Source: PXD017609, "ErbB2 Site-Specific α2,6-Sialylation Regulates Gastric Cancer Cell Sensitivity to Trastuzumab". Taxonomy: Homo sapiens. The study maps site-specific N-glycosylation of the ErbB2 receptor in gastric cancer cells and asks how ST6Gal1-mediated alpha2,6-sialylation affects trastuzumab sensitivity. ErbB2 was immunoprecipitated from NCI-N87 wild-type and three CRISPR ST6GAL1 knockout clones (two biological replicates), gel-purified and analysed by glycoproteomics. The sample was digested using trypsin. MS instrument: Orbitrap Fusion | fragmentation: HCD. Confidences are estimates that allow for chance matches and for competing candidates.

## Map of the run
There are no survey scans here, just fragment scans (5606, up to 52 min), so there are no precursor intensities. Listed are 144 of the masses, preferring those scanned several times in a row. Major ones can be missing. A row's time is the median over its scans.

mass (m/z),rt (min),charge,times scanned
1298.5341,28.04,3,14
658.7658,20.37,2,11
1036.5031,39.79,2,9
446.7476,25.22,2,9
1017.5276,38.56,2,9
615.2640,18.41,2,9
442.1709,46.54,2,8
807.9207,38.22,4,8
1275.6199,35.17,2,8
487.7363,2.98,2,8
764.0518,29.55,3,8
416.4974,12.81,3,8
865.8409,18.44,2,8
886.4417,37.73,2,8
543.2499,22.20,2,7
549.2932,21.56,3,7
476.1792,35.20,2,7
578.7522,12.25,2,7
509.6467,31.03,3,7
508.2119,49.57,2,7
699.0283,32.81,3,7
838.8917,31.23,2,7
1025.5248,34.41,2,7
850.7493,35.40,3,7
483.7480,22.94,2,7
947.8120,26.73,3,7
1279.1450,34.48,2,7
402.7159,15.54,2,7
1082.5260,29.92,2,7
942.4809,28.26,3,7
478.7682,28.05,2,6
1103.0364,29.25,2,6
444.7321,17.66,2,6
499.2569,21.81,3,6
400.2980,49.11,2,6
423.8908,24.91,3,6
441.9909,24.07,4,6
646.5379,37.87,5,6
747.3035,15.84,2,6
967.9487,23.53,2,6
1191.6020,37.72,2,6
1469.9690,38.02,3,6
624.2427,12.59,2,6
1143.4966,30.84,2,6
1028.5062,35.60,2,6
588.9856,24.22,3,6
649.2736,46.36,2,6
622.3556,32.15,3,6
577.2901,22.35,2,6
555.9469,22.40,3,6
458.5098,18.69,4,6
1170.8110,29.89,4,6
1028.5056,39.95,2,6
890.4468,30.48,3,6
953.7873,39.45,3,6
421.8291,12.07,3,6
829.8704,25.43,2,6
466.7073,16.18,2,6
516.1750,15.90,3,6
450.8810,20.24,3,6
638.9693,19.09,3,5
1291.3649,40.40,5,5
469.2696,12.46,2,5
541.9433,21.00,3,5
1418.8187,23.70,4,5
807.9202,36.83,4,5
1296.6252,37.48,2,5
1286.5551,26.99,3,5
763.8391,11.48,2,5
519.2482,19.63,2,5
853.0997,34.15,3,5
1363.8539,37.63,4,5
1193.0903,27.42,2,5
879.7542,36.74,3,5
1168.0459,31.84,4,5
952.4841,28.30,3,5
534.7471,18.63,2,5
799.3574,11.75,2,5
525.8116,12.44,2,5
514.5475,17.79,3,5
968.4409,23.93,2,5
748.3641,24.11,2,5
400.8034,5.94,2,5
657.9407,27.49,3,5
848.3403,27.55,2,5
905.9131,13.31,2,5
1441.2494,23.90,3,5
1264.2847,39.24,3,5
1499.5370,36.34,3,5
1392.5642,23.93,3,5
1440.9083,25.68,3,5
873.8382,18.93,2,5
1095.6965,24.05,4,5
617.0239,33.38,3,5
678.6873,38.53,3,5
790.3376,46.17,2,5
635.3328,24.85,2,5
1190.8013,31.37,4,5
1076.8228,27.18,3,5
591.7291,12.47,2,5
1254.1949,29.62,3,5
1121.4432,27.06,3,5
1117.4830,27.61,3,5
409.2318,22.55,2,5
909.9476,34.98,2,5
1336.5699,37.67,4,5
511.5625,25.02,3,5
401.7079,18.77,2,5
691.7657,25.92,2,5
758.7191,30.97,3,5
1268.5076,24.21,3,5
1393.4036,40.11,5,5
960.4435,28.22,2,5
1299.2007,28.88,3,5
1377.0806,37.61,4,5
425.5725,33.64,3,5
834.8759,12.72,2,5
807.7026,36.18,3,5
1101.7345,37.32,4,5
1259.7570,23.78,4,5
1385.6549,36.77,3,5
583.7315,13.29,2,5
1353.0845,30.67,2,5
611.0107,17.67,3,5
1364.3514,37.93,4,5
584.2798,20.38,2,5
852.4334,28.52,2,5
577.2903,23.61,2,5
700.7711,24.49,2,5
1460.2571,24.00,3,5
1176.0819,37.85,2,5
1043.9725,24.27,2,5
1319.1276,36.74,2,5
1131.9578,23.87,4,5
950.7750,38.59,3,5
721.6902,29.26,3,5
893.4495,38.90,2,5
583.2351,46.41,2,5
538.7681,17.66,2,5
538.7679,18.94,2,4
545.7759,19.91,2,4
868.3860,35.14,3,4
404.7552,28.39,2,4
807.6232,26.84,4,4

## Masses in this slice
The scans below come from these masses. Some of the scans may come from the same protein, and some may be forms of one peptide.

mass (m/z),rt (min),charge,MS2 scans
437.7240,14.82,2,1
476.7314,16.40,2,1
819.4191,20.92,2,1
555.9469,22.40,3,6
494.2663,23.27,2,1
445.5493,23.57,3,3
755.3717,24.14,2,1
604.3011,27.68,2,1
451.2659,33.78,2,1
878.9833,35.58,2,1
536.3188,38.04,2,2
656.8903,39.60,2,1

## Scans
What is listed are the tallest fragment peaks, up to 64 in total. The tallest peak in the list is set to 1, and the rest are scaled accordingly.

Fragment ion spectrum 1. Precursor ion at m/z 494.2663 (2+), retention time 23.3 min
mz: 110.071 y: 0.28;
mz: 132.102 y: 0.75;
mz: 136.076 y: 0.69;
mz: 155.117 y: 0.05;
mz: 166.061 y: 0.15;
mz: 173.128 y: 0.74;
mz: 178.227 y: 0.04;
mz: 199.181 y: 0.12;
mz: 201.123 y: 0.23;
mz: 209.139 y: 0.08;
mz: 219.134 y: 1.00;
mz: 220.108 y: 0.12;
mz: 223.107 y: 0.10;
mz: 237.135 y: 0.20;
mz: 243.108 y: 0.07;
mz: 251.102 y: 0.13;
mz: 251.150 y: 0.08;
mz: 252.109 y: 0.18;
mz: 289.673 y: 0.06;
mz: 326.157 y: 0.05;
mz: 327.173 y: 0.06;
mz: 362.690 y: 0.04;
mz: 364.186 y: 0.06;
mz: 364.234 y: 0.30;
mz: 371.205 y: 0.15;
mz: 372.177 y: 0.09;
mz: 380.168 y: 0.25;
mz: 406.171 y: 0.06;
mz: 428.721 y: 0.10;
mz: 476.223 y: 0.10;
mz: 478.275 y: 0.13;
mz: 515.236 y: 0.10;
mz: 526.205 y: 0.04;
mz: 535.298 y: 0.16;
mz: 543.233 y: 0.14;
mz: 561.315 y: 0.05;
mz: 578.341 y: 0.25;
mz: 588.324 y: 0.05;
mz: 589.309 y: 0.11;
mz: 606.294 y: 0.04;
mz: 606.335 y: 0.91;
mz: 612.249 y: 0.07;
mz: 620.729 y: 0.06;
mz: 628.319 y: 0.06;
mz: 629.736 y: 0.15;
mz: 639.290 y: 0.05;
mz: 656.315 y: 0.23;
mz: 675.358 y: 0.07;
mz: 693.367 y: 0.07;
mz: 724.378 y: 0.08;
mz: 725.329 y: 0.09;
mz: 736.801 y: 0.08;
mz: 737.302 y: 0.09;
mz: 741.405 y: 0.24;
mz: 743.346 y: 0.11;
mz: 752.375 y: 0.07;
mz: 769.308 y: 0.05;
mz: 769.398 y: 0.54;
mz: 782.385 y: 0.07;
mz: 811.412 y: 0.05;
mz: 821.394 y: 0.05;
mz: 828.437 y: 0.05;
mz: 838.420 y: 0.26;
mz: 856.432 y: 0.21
What each peak is:
132.102	y1 +L
219.134	y2 +S
364.234	b3 +ILH
478.275	b4 +N
535.298	b5 +G
606.335	b6 +A
769.398	b7 +Y
856.432	b8 +S
428.721	b8++
201.123	y2-H2O
364.186	y3-H2O
743.346	y7-H2O
372.177	y7-H2O++
588.324	b6-H2O
589.309	b6-NH3
752.375	b7-NH3
838.420	b8-H2O
199.181	a2
578.341	a6
741.405	a7
828.437	a8
223.107	int(YS-CO)
243.108	int(NGA)
251.102	int(YS)
251.150	int(LH)
252.109	int(HN)
380.168	int(HNGA)
406.171	int(NGAY)
110.071	Imm-H
136.076	Imm-Y
Candidate peptides:
1. ILHNGAYSL	0.99
Protein: Receptor tyrosine-protein kinase erbB-2 (ERBB2, P04626)

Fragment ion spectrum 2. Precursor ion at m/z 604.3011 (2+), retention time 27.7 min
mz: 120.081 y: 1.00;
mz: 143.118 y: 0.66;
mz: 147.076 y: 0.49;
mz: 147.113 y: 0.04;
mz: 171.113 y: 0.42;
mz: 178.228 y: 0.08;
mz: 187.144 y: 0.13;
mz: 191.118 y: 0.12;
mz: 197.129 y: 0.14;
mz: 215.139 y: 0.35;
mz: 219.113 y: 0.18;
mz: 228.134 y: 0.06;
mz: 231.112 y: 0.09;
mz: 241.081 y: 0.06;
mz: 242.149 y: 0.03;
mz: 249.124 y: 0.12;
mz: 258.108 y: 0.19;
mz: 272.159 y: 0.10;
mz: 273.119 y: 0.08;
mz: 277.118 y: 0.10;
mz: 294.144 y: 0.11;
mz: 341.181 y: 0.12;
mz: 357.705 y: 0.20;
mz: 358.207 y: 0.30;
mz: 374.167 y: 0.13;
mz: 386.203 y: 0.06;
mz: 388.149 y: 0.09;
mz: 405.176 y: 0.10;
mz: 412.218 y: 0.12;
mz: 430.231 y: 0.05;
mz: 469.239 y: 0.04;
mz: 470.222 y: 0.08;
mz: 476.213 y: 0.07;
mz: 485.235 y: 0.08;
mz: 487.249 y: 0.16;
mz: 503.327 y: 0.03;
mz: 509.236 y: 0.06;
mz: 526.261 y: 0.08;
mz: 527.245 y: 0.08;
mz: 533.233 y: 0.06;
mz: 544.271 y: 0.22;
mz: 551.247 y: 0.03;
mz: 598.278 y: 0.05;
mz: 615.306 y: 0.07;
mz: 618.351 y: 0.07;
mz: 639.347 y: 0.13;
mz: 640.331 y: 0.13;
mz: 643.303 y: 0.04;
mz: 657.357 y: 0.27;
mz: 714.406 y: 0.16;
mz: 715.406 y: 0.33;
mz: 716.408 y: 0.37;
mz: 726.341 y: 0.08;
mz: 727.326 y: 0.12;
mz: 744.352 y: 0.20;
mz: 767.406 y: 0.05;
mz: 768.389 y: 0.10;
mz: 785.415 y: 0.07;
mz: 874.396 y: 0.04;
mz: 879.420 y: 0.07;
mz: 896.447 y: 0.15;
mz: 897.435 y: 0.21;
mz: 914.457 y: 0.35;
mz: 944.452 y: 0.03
What each peak is:
147.076	y2 +AG
294.144	y3 +F
551.247	y5 +QE
171.113	b2 +AV
272.159	b3 +T
430.231	b5 +SA
544.271	b6 +N
657.357	b7 +I
785.415	b8 +Q
914.457	b9 +E
405.176	y4-H2O
533.233	y5-H2O
341.181	b4-H2O
412.218	b5-H2O
526.261	b6-H2O
527.245	b6-NH3
639.347	b7-H2O
640.331	b7-NH3
767.406	b8-H2O
768.389	b8-NH3
896.447	b9-H2O
897.435	b9-NH3
143.118	a2
191.118	int(FA-CO)
219.113	int(FA)
228.134	int(NI)
242.149	int(IQ)
249.124	int(EF-CO)
258.108	int(QE)
273.119	int(SAN)
277.118	int(EF)
374.167	int(TSAN)
386.203	int(SANI)
476.213	int(QEFA)
485.235	int(NIQE)
120.081	Imm-F
Candidate peptides:
1. AVTSANIQEFAG	0.99
Protein: Receptor tyrosine-protein kinase erbB-2 (ERBB2, P04626)

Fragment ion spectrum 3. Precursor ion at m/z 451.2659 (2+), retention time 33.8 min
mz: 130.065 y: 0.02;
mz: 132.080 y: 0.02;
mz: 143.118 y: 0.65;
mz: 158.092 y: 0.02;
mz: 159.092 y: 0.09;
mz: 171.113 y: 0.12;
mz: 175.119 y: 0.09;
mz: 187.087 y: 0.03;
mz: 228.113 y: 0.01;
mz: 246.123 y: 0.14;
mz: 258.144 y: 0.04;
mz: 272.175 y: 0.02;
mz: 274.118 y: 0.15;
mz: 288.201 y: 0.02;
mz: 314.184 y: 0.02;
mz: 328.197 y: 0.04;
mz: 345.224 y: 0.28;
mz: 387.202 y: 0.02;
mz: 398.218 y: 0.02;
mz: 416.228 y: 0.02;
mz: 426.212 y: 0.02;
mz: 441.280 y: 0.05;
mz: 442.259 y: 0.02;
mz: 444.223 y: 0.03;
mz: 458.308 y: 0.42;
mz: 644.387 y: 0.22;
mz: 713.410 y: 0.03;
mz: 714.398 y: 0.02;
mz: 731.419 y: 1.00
What each peak is:
175.119	y1 +R
288.201	y2 +L
345.224	y3 +G
458.308	y4 +L
644.387	y5 +W
731.419	y6 +S
171.113	b2 +GI
258.144	b3 +S
444.223	b4 +W
158.092	y1-NH3
328.197	y3-NH3
441.280	y4-NH3
314.184	y5-NH3++
713.410	y6-H2O
714.398	y6-NH3
426.212	b4-H2O
143.118	a2
416.228	a4
442.259	parent-H2O++
246.123	int(SW-CO)
274.118	int(SW)
387.202	int(ISW)
159.092	Imm-W
Candidate peptides:
1. GISWLGLR	0.99
Protein: Receptor tyrosine-protein kinase erbB-2 (ERBB2, P04626)

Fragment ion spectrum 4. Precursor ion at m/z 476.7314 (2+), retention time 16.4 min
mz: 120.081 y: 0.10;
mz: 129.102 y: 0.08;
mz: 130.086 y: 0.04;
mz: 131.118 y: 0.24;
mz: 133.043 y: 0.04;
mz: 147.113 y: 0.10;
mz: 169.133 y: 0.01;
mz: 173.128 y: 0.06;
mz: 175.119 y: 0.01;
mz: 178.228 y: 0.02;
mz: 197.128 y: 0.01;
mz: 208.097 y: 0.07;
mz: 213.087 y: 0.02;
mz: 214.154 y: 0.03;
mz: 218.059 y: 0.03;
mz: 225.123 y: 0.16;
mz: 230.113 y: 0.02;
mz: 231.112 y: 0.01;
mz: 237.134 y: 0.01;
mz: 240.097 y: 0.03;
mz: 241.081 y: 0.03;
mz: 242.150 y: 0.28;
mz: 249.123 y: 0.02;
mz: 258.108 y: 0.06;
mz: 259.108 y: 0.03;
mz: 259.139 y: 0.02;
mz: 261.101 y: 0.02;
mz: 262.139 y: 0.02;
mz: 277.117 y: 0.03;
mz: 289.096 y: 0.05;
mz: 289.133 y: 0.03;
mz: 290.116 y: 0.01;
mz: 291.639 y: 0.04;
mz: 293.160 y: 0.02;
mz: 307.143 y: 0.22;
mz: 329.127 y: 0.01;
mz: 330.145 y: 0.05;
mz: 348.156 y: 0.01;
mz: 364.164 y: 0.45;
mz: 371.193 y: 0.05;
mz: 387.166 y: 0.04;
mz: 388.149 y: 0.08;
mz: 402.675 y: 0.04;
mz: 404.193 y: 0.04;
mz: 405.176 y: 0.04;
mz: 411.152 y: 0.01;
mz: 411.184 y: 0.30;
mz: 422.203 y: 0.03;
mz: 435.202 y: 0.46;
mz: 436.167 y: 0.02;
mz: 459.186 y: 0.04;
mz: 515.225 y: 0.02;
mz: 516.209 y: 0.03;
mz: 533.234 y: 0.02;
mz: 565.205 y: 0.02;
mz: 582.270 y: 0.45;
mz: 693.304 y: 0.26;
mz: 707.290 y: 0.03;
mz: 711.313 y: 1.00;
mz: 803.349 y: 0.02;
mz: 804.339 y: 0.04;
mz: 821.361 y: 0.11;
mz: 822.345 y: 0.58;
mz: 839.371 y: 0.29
What each peak is:
147.113	y1 +K
307.143	y2 +C(cam)
364.164	y3 +G
435.202	y4 +A
582.270	y5 +F
291.639	y5++
711.313	y6 +E
839.371	y7 +Q
242.150	b2 +IQ
371.193	b3 +E
129.102	y1-H2O
130.086	y1-NH3
289.133	y2-H2O
290.116	y2-NH3
693.304	y6-H2O
821.361	y7-H2O
822.345	y7-NH3
411.184	y7-H2O++
225.123	b2-NH3
214.154	a2
218.059	int(GC(cam))
230.113	int(QE-CO)
240.097	int(QE-H2O)
249.123	int(EF-CO)
258.108	int(QE)
259.108	int(EF-H2O)
277.117	int(EF)
289.096	int(AGC(cam))
330.145	int(EFA-H2O)
348.156	int(EFA)
387.166	int(QEF-H2O)
405.176	int(QEF)
436.167	int(FAGC(cam))
120.081	Imm-F
133.043	Imm-C(cam)
Candidate peptides:
1. IQEFAGC(cam)K	0.99
Protein: Receptor tyrosine-protein kinase erbB-2 (ERBB2, P04626)

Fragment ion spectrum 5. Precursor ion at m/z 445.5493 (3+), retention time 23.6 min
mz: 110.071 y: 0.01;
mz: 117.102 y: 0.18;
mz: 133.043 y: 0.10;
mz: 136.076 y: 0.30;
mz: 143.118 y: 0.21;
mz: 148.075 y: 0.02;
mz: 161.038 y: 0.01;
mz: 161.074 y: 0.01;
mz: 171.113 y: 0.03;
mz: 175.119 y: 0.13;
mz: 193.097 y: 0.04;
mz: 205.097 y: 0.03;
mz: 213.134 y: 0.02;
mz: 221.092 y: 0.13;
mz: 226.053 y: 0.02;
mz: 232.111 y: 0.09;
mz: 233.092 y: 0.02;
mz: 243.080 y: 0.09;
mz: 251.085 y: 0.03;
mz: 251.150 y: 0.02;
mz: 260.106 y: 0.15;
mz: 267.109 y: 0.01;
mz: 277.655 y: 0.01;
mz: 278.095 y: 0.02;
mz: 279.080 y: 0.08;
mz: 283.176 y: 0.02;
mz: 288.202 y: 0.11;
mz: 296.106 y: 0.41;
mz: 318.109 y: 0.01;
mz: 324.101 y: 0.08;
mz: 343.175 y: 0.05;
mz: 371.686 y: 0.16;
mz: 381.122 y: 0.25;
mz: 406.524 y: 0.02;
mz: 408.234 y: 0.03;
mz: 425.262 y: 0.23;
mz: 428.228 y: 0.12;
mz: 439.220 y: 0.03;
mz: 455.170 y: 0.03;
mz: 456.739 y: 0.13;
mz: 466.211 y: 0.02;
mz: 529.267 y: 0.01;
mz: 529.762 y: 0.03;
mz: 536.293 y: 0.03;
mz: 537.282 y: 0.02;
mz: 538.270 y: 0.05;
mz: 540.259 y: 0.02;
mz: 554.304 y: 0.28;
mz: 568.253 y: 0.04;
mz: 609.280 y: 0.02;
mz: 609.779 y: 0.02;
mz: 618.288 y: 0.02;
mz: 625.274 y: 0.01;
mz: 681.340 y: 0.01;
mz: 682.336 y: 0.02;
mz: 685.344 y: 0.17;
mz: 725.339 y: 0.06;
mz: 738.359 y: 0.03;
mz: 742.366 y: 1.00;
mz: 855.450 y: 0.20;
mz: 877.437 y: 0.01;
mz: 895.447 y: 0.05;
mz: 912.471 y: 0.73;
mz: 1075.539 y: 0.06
What each peak is:
175.119	y1 +R
288.202	y2 +L
425.262	y3 +H
213.134	y3++
554.304	y4 +E
277.655	y4++
685.344	y5 +M
343.175	y5++
742.366	y6 +G
371.686	y6++
855.450	y7 +L
428.228	y7++
912.471	y8 +G
456.739	y8++
1075.539	y9 +Y
538.270	y9++
618.288	y10++ +C(cam)
260.106	b2 +VC(cam)
408.234	y3-NH3
536.293	y4-H2O
537.282	y4-NH3
725.339	y6-NH3
895.447	y8-NH3
529.267	y9-H2O++
529.762	y9-NH3++
609.280	y10-H2O++
609.779	y10-NH3++
232.111	a2
143.118	int(GL-CO)
171.113	int(GL)
193.097	int(YG-CO)
221.092	int(YG)
251.150	int(HL)
267.109	int(EH)
296.106	int(C(cam)Y-CO)
318.109	int(GME)
324.101	int(C(cam)Y)
381.122	int(C(cam)YG)
455.170	int(GMEH)
110.071	Imm-H
133.043	Imm-C(cam)
136.076	Imm-Y
Candidate peptides:
1. VC(cam)YGLGMEHLR	0.99
Protein: Receptor tyrosine-protein kinase erbB-2 (ERBB2, P04626)

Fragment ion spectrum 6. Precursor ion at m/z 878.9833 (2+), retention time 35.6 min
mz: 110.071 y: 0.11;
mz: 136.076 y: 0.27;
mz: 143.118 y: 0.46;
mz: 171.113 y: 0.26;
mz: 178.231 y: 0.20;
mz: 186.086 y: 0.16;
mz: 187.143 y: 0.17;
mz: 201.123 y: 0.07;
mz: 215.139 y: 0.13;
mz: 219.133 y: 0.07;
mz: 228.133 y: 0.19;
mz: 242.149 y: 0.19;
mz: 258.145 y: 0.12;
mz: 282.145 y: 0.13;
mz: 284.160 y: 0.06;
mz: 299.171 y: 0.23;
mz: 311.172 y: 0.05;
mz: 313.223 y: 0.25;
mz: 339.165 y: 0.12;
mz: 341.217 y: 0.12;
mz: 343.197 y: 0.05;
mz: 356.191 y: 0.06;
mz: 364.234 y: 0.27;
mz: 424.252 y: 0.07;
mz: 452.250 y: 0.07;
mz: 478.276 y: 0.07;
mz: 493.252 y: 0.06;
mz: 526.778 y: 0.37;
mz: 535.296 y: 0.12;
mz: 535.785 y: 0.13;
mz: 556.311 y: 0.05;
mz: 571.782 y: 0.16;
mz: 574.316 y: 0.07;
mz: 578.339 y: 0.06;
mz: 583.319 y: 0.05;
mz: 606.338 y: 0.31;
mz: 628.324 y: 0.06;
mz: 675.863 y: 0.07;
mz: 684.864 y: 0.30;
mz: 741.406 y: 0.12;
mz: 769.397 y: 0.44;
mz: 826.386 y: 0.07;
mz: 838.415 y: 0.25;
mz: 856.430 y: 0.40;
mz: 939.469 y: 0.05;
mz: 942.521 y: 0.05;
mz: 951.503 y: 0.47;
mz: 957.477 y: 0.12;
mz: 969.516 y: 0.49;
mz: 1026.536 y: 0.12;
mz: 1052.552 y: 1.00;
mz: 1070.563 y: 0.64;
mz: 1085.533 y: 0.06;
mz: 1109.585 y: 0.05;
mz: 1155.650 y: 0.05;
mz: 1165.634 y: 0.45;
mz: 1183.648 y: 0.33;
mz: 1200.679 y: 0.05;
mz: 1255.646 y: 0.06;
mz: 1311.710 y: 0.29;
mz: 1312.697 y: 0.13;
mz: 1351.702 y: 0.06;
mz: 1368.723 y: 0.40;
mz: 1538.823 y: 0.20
Compared with scan 1, the neutral mass is about 769.43 Da heavier. The peaks in common include that scan's b3, b4, b5, b6, b7 and b8.
What each peak is:
219.133	y2 +IS
574.316	y6
364.234	b3 +ILH
478.276	b4 +N
535.296	b5 +G
606.338	b6 +A
769.397	b7 +Y
856.430	b8 +S
969.516	b9 +L
1070.563	b10 +T
535.785	b10++
1183.648	b11 +L
1311.710	b12 +Q
1368.723	b13 +G
684.864	b13++
741.406	b14++ +L
1538.823	b15 +G
201.123	y2-H2O
258.145	y3-H2O
556.311	y6-H2O
838.415	b8-H2O
951.503	b9-H2O
1052.552	b10-H2O
526.778	b10-H2O++
1165.634	b11-H2O
583.319	b11-H2O++
1351.702	b13-NH3
675.863	b13-H2O++
578.339	a6
1155.650	a11
143.118	int(GL-CO)
171.113	int(GL)
186.086	int(QG)
187.143	int(LT-CO)
215.139	int(LT)
228.133	int(GLG)
242.149	int(LQ)
299.171	int(LQG)
341.217	int(GLGI)
343.197	int(TLQ)
356.191	int(QGLG)
110.071	Imm-H
136.076	Imm-Y
Candidate peptides:
1. ILHNGAYSLTLQGLGIS	0.99
Protein: Receptor tyrosine-protein kinase erbB-2 (ERBB2, P04626)

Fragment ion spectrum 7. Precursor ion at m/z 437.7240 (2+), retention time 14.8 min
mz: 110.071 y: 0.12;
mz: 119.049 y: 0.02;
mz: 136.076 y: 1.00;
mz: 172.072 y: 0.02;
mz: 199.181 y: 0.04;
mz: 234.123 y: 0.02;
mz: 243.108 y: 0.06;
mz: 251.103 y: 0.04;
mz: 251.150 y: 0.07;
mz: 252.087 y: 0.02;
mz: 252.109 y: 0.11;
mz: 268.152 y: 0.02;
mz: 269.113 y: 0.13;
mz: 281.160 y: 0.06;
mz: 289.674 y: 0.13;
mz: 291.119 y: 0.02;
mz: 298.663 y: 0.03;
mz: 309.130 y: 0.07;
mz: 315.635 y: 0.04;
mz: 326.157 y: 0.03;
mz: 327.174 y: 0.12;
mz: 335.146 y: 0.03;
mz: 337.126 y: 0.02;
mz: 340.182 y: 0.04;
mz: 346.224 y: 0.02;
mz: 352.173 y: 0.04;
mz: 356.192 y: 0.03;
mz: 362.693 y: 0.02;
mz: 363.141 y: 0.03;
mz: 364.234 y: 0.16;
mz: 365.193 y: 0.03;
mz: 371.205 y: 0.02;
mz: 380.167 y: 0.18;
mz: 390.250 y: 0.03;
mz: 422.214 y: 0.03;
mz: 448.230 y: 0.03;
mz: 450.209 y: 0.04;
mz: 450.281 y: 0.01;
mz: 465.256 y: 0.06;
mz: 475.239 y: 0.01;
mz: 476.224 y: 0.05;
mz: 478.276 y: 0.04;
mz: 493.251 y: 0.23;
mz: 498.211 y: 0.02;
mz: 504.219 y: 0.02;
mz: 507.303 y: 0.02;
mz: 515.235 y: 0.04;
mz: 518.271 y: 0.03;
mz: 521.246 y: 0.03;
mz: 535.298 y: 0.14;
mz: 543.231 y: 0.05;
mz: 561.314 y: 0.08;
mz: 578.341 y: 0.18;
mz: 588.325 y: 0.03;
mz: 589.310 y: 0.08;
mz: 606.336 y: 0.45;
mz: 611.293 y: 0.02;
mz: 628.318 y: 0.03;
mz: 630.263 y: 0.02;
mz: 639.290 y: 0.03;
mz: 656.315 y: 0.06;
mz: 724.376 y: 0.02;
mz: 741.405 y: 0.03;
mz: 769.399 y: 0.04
Relative to scan 1, the neutral mass is about 113.08 Da lighter. Recurring here: scan 1's b3, b4, b5, b6 and b7.
What each peak is:
269.113	y2 +YS
364.234	b3 +ILH
478.276	b4 +N
535.298	b5 +G
268.152	b5++
606.336	b6 +A
769.399	b7 +Y
251.103	y2-H2O
630.263	y6-H2O
315.635	y6-H2O++
346.224	b3-H2O
518.271	b5-NH3
588.325	b6-H2O
589.310	b6-NH3
199.181	a2
450.281	a4
507.303	a5
578.341	a6
741.405	a7
172.072	int(NG)
243.108	int(NGA)
251.150	int(LH)
252.109	int(HN)
309.130	int(HNG)
365.193	int(LHN)
380.167	int(HNGA)
422.214	int(LHNG)
110.071	Imm-H
136.076	Imm-Y
Candidate peptides:
1. ILHNGAYS	0.95
Protein: Receptor tyrosine-protein kinase erbB-2 (ERBB2, P04626)

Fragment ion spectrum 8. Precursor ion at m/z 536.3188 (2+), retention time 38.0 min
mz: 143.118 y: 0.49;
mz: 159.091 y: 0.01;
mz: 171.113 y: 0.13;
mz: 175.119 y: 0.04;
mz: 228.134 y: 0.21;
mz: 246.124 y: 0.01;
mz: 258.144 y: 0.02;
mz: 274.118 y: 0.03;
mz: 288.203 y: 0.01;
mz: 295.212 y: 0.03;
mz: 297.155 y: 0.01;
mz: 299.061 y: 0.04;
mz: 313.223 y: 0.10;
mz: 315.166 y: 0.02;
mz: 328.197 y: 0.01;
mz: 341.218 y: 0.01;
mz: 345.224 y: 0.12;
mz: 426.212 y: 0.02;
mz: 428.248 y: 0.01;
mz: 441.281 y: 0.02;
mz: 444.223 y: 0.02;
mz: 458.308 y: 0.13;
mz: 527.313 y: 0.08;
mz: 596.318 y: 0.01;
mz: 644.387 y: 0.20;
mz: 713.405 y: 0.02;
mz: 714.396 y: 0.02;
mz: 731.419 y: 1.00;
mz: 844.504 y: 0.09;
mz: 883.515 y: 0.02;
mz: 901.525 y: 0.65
Against scan 3, this peptide measures about 170.11 Da heavier. The peaks in common include that scan's b2, y1, y2, y3, y4, y5 and y6. Moved by the same mass: scan 3's b3 to 428.248 (b5 here).
What each peak is:
175.119	y1 +R
288.203	y2 +L
345.224	y3 +G
458.308	y4 +L
644.387	y5 +W
731.419	y6 +S
844.504	y7 +I
901.525	y8 +G
171.113	b2 +GL
228.134	b3 +G
341.218	b4 +I
428.248	b5 +S
328.197	y3-NH3
441.281	y4-NH3
713.405	y6-H2O
714.396	y6-NH3
883.515	y8-H2O
596.318	b6-H2O
143.118	a2
313.223	a4
527.313	parent-H2O++
246.124	int(SW-CO)
258.144	int(GIS)
274.118	int(SW)
444.223	int(GISW)
159.091	Imm-W
Candidate peptides:
1. GLGISWLGLR	0.99
Protein: Receptor tyrosine-protein kinase erbB-2 (ERBB2, P04626)

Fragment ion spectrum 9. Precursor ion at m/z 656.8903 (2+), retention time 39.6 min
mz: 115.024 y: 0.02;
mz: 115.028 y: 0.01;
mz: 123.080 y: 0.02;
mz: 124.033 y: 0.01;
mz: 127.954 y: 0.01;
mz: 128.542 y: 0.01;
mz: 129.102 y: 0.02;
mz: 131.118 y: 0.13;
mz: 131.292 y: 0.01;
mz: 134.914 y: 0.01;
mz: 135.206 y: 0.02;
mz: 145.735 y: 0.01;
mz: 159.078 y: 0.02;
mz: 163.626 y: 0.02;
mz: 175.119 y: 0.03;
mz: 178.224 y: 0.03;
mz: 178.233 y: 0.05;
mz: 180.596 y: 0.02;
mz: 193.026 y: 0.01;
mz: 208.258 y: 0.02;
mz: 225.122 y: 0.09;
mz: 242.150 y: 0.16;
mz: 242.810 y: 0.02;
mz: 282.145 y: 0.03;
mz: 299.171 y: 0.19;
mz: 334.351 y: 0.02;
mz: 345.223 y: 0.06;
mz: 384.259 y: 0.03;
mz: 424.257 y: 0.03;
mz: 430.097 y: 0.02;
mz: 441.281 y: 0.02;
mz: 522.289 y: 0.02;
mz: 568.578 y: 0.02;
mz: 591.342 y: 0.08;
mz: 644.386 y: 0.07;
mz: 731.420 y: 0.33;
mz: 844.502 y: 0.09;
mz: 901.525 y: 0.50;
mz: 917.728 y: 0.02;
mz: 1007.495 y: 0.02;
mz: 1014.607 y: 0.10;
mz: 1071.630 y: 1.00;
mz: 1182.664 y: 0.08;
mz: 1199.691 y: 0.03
Against scan 8, the neutral mass is about 241.14 Da heavier. The peaks in common include scan 8's y1, y3, y5, y6, y7 and y8.
What each peak is:
175.119	y1 +R
345.223	y3 +GL
644.386	y5 +WL
731.420	y6 +S
844.502	y7 +I
901.525	y8 +G
1014.607	y9 +L
1071.630	y10 +G
1199.691	y11 +Q
242.150	b2 +LQ
299.171	b3 +G
441.281	y4-NH3
1182.664	y11-NH3
591.342	y11-H2O++
225.122	b2-NH3
282.145	b3-NH3
Candidate peptides:
1. LQGLGISWLGLR	0.99
Protein: Receptor tyrosine-protein kinase erbB-2 (ERBB2, P04626)

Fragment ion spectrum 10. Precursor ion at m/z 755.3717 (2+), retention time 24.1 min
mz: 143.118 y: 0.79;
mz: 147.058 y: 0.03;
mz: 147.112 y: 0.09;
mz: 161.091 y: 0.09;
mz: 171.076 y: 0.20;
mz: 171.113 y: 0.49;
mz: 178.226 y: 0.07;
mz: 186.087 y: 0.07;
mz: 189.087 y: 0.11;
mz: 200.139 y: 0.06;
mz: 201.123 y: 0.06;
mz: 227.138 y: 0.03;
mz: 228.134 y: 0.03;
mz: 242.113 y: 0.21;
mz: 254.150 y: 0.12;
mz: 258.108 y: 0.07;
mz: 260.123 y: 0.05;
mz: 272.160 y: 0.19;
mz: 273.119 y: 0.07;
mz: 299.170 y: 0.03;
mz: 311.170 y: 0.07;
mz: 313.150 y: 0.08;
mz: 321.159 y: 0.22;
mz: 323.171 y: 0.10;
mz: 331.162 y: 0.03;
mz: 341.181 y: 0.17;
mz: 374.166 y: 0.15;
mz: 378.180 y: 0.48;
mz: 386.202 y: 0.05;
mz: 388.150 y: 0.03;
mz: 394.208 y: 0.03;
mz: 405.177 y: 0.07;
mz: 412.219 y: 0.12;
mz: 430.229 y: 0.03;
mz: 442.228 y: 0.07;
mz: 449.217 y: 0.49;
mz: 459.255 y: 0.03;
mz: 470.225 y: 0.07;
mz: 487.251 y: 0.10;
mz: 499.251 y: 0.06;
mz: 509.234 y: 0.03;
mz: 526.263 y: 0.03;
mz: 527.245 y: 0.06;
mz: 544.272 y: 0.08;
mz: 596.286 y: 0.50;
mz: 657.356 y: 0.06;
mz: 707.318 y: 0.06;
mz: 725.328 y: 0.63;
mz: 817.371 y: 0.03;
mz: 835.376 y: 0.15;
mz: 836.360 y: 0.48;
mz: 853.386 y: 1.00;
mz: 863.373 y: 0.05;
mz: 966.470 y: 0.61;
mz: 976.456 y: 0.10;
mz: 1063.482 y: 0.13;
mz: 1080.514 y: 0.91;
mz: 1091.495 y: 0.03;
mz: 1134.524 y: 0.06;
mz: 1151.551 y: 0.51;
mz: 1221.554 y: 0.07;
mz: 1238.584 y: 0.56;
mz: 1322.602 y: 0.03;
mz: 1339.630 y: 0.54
Relative to scan 2, the neutral mass is about 302.14 Da heavier. Recurring here: scan 2's b2, b3, b5, b6 and b7. Moved by the same mass: that scan's y2 to 449.217 (y4 here), y3 to 596.286 (y5 here), y5 to 853.386 (y7 here).
What each peak is:
147.112	y1 +K
321.159	y2 +C(pam)
378.180	y3 +G
449.217	y4 +A
596.286	y5 +F
725.328	y6 +E
853.386	y7 +Q
966.470	y8 +I
1080.514	y9 +N
1151.551	y10 +A
1238.584	y11 +S
1339.630	y12 +T
171.113	b2 +AV
272.160	b3 +T
430.229	b5 +SA
544.272	b6 +N
657.356	b7 +I
707.318	y6-H2O
835.376	y7-H2O
836.360	y7-NH3
1063.482	y9-NH3
1134.524	y10-NH3
1221.554	y11-NH3
1322.602	y12-NH3
254.150	b3-H2O
341.181	b4-H2O
412.219	b5-H2O
526.263	b6-H2O
527.245	b6-NH3
143.118	a2
161.091	int(TS-CO)
171.076	int(TS-H2O)
186.087	int(AN)
189.087	int(TS)
200.139	int(NI-CO)
201.123	int(VT)
228.134	int(NI)
242.113	int(TSA-H2O)
258.108	int(QE)
260.123	int(TSA)
273.119	int(SAN)
299.170	int(ANI)
374.166	int(TSAN)
386.202	int(SANI)
405.177	int(QEF)
Candidate peptides:
1. AVTSANIQEFAGC(pam)K	0.90
Protein: Receptor tyrosine-protein kinase erbB-2 (ERBB2, P04626)

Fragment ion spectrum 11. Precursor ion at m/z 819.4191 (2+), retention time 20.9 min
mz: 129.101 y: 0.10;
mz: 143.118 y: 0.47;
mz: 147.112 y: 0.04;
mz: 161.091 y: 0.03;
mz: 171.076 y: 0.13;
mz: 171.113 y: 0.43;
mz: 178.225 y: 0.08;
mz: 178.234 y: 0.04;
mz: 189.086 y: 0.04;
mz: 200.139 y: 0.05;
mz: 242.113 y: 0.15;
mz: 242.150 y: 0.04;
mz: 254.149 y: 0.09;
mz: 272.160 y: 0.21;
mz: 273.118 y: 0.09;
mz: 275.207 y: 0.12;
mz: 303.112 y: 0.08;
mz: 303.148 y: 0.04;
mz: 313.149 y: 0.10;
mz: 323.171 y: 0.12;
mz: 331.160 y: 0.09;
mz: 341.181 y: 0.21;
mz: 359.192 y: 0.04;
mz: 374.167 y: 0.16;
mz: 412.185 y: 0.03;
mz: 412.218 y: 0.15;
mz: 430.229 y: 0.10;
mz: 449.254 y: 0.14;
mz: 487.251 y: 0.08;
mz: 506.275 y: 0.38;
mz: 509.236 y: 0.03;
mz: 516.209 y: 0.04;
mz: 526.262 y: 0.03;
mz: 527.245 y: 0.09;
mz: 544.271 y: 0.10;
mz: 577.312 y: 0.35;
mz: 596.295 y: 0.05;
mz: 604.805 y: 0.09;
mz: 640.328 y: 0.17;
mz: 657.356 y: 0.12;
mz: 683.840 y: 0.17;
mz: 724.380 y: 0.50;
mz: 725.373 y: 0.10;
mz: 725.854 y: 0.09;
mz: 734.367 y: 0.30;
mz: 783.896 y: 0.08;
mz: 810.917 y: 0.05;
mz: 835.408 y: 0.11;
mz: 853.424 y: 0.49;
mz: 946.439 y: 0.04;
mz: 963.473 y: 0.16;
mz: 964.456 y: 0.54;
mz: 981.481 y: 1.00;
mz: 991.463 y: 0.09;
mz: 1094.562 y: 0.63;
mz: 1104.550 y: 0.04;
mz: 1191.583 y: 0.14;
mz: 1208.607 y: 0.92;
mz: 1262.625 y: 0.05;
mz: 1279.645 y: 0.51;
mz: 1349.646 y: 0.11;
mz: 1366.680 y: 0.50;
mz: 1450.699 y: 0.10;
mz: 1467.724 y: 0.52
Compared with scan 10, the neutral mass is about 128.09 Da heavier. Recurring here: that scan's b2, b3, b5, b6, b7 and y1. Shifted by that mass: that scan's y2 to 449.254 (y3 here), y3 to 506.275 (y4 here), y4 to 577.312 (y5 here), y5 to 724.380 (y6 here), y6 to 853.424 (y7 here).
What each peak is:
147.112	y1 +K
275.207	y2 +K
449.254	y3 +C(pam)
506.275	y4 +G
577.312	y5 +A
724.380	y6 +F
853.424	y7 +E
981.481	y8 +Q
1094.562	y9 +I
1208.607	y10 +N
604.805	y10++
1279.645	y11 +A
640.328	y11++
1366.680	y12 +S
683.840	y12++
1467.724	y13 +T
734.367	y13++
783.896	y14++ +V
171.113	b2 +AV
272.160	b3 +T
359.192	b4 +S
430.229	b5 +A
544.271	b6 +N
657.356	b7 +I
129.101	y1-H2O
835.408	y7-H2O
963.473	y8-H2O
964.456	y8-NH3
1191.583	y10-NH3
596.295	y10-NH3++
1262.625	y11-NH3
1349.646	y12-NH3
1450.699	y13-NH3
725.854	y13-NH3++
254.149	b3-H2O
341.181	b4-H2O
412.218	b5-H2O
526.262	b6-H2O
527.245	b6-NH3
143.118	a2
161.091	int(TS-CO)
171.076	int(TS-H2O)
189.086	int(TS)
242.150	int(IQ)
273.118	int(SAN)
303.112	int(AGC(pam))
303.148	int(C(pam)K)
374.167	int(TSAN)
Candidate peptides:
1. AVTSANIQEFAGC(pam)KK	0.90
Protein: Receptor tyrosine-protein kinase erbB-2 (ERBB2, P04626)

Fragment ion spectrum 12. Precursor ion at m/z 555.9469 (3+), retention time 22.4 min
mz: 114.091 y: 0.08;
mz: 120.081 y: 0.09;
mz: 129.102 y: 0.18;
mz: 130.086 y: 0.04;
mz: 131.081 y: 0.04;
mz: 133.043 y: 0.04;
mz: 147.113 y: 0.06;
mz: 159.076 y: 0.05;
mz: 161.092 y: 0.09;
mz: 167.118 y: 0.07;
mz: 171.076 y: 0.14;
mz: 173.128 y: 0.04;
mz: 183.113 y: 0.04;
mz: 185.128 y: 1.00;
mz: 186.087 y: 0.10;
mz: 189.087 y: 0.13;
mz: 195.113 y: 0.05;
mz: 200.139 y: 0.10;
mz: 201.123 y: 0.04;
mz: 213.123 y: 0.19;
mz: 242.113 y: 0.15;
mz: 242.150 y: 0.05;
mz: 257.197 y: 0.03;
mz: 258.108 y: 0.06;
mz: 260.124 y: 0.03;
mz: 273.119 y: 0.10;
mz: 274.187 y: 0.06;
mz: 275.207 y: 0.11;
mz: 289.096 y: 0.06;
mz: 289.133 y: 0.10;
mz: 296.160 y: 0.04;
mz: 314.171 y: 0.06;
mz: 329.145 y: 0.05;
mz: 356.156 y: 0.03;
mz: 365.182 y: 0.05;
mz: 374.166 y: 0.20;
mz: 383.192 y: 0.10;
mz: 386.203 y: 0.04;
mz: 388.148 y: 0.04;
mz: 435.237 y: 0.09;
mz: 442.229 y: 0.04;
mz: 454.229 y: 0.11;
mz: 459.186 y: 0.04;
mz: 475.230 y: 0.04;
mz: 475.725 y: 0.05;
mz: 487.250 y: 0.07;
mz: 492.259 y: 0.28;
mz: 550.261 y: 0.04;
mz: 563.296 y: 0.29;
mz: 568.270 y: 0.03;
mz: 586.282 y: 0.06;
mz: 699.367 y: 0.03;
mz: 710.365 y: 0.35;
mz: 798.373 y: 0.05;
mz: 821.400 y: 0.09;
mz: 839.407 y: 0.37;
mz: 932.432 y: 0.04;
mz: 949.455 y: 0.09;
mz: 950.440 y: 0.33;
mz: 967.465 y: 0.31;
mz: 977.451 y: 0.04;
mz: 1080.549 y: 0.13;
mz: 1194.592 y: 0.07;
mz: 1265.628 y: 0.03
What each peak is:
147.113	y1 +K
275.207	y2 +K
435.237	y3 +C(cam)
492.259	y4 +G
563.296	y5 +A
710.365	y6 +F
839.407	y7 +E
967.465	y8 +Q
1080.549	y9 +I
1194.592	y10 +N
1265.628	y11 +A
213.123	b2 +(ac)-AV
314.171	b3 +T
586.282	b6 +SAN
699.367	b7 +I
129.102	y1-H2O
130.086	y1-NH3
257.197	y2-H2O
475.230	y4-NH3
821.400	y7-H2O
949.455	y8-H2O
950.440	y8-NH3
475.725	y8-NH3++
195.113	b2-H2O
296.160	b3-H2O
383.192	b4-H2O
454.229	b5-H2O
568.270	b6-H2O
185.128	a2
131.081	int(SA-CO)
159.076	int(SA)
161.092	int(TS-CO)
171.076	int(TS-H2O)
173.128	int(VT-CO)
183.113	int(VT-H2O)
186.087	int(AN)
189.087	int(TS)
201.123	int(VT)
242.113	int(TSA-H2O)
242.150	int(IQ)
258.108	int(QE)
260.124	int(TSA)
273.119	int(SAN)
289.096	int(AGC(cam))
289.133	int(C(cam)K)
374.166	int(TSAN)
386.203	int(SANI)
120.081	Imm-F
133.043	Imm-C(cam)
Candidate peptides:
1. (ac)-AVTSANIQEFAGC(cam)KK	0.85
Protein: Receptor tyrosine-protein kinase erbB-2 (ERBB2, P04626)

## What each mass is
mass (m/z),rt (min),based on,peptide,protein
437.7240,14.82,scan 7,ILHNGAYS,ERBB2
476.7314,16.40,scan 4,IQEFAGC(cam)K,ERBB2
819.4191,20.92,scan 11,AVTSANIQEFAGC(pam)KK,ERBB2
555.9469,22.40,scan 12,(ac)-AVTSANIQEFAGC(cam)KK,ERBB2
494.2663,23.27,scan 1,ILHNGAYSL,ERBB2
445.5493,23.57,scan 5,VC(cam)YGLGMEHLR,ERBB2
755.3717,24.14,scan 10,AVTSANIQEFAGC(pam)K,ERBB2
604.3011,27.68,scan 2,AVTSANIQEFAG,ERBB2
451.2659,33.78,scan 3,GISWLGLR,ERBB2
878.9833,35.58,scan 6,ILHNGAYSLTLQGLGIS,ERBB2
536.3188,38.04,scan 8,GLGISWLGLR,ERBB2
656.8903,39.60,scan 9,LQGLGISWLGLR,ERBB2

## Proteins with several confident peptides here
- Scans 1, 2, 3, 4, 5, 6, 7, 8, 9, 10, 11 and 12: 11 peptides of Receptor tyrosine-protein kinase erbB-2 (ERBB2, P04626). These scans cover residues 341-351, 355-369 and 435-456 of its 1255 residues.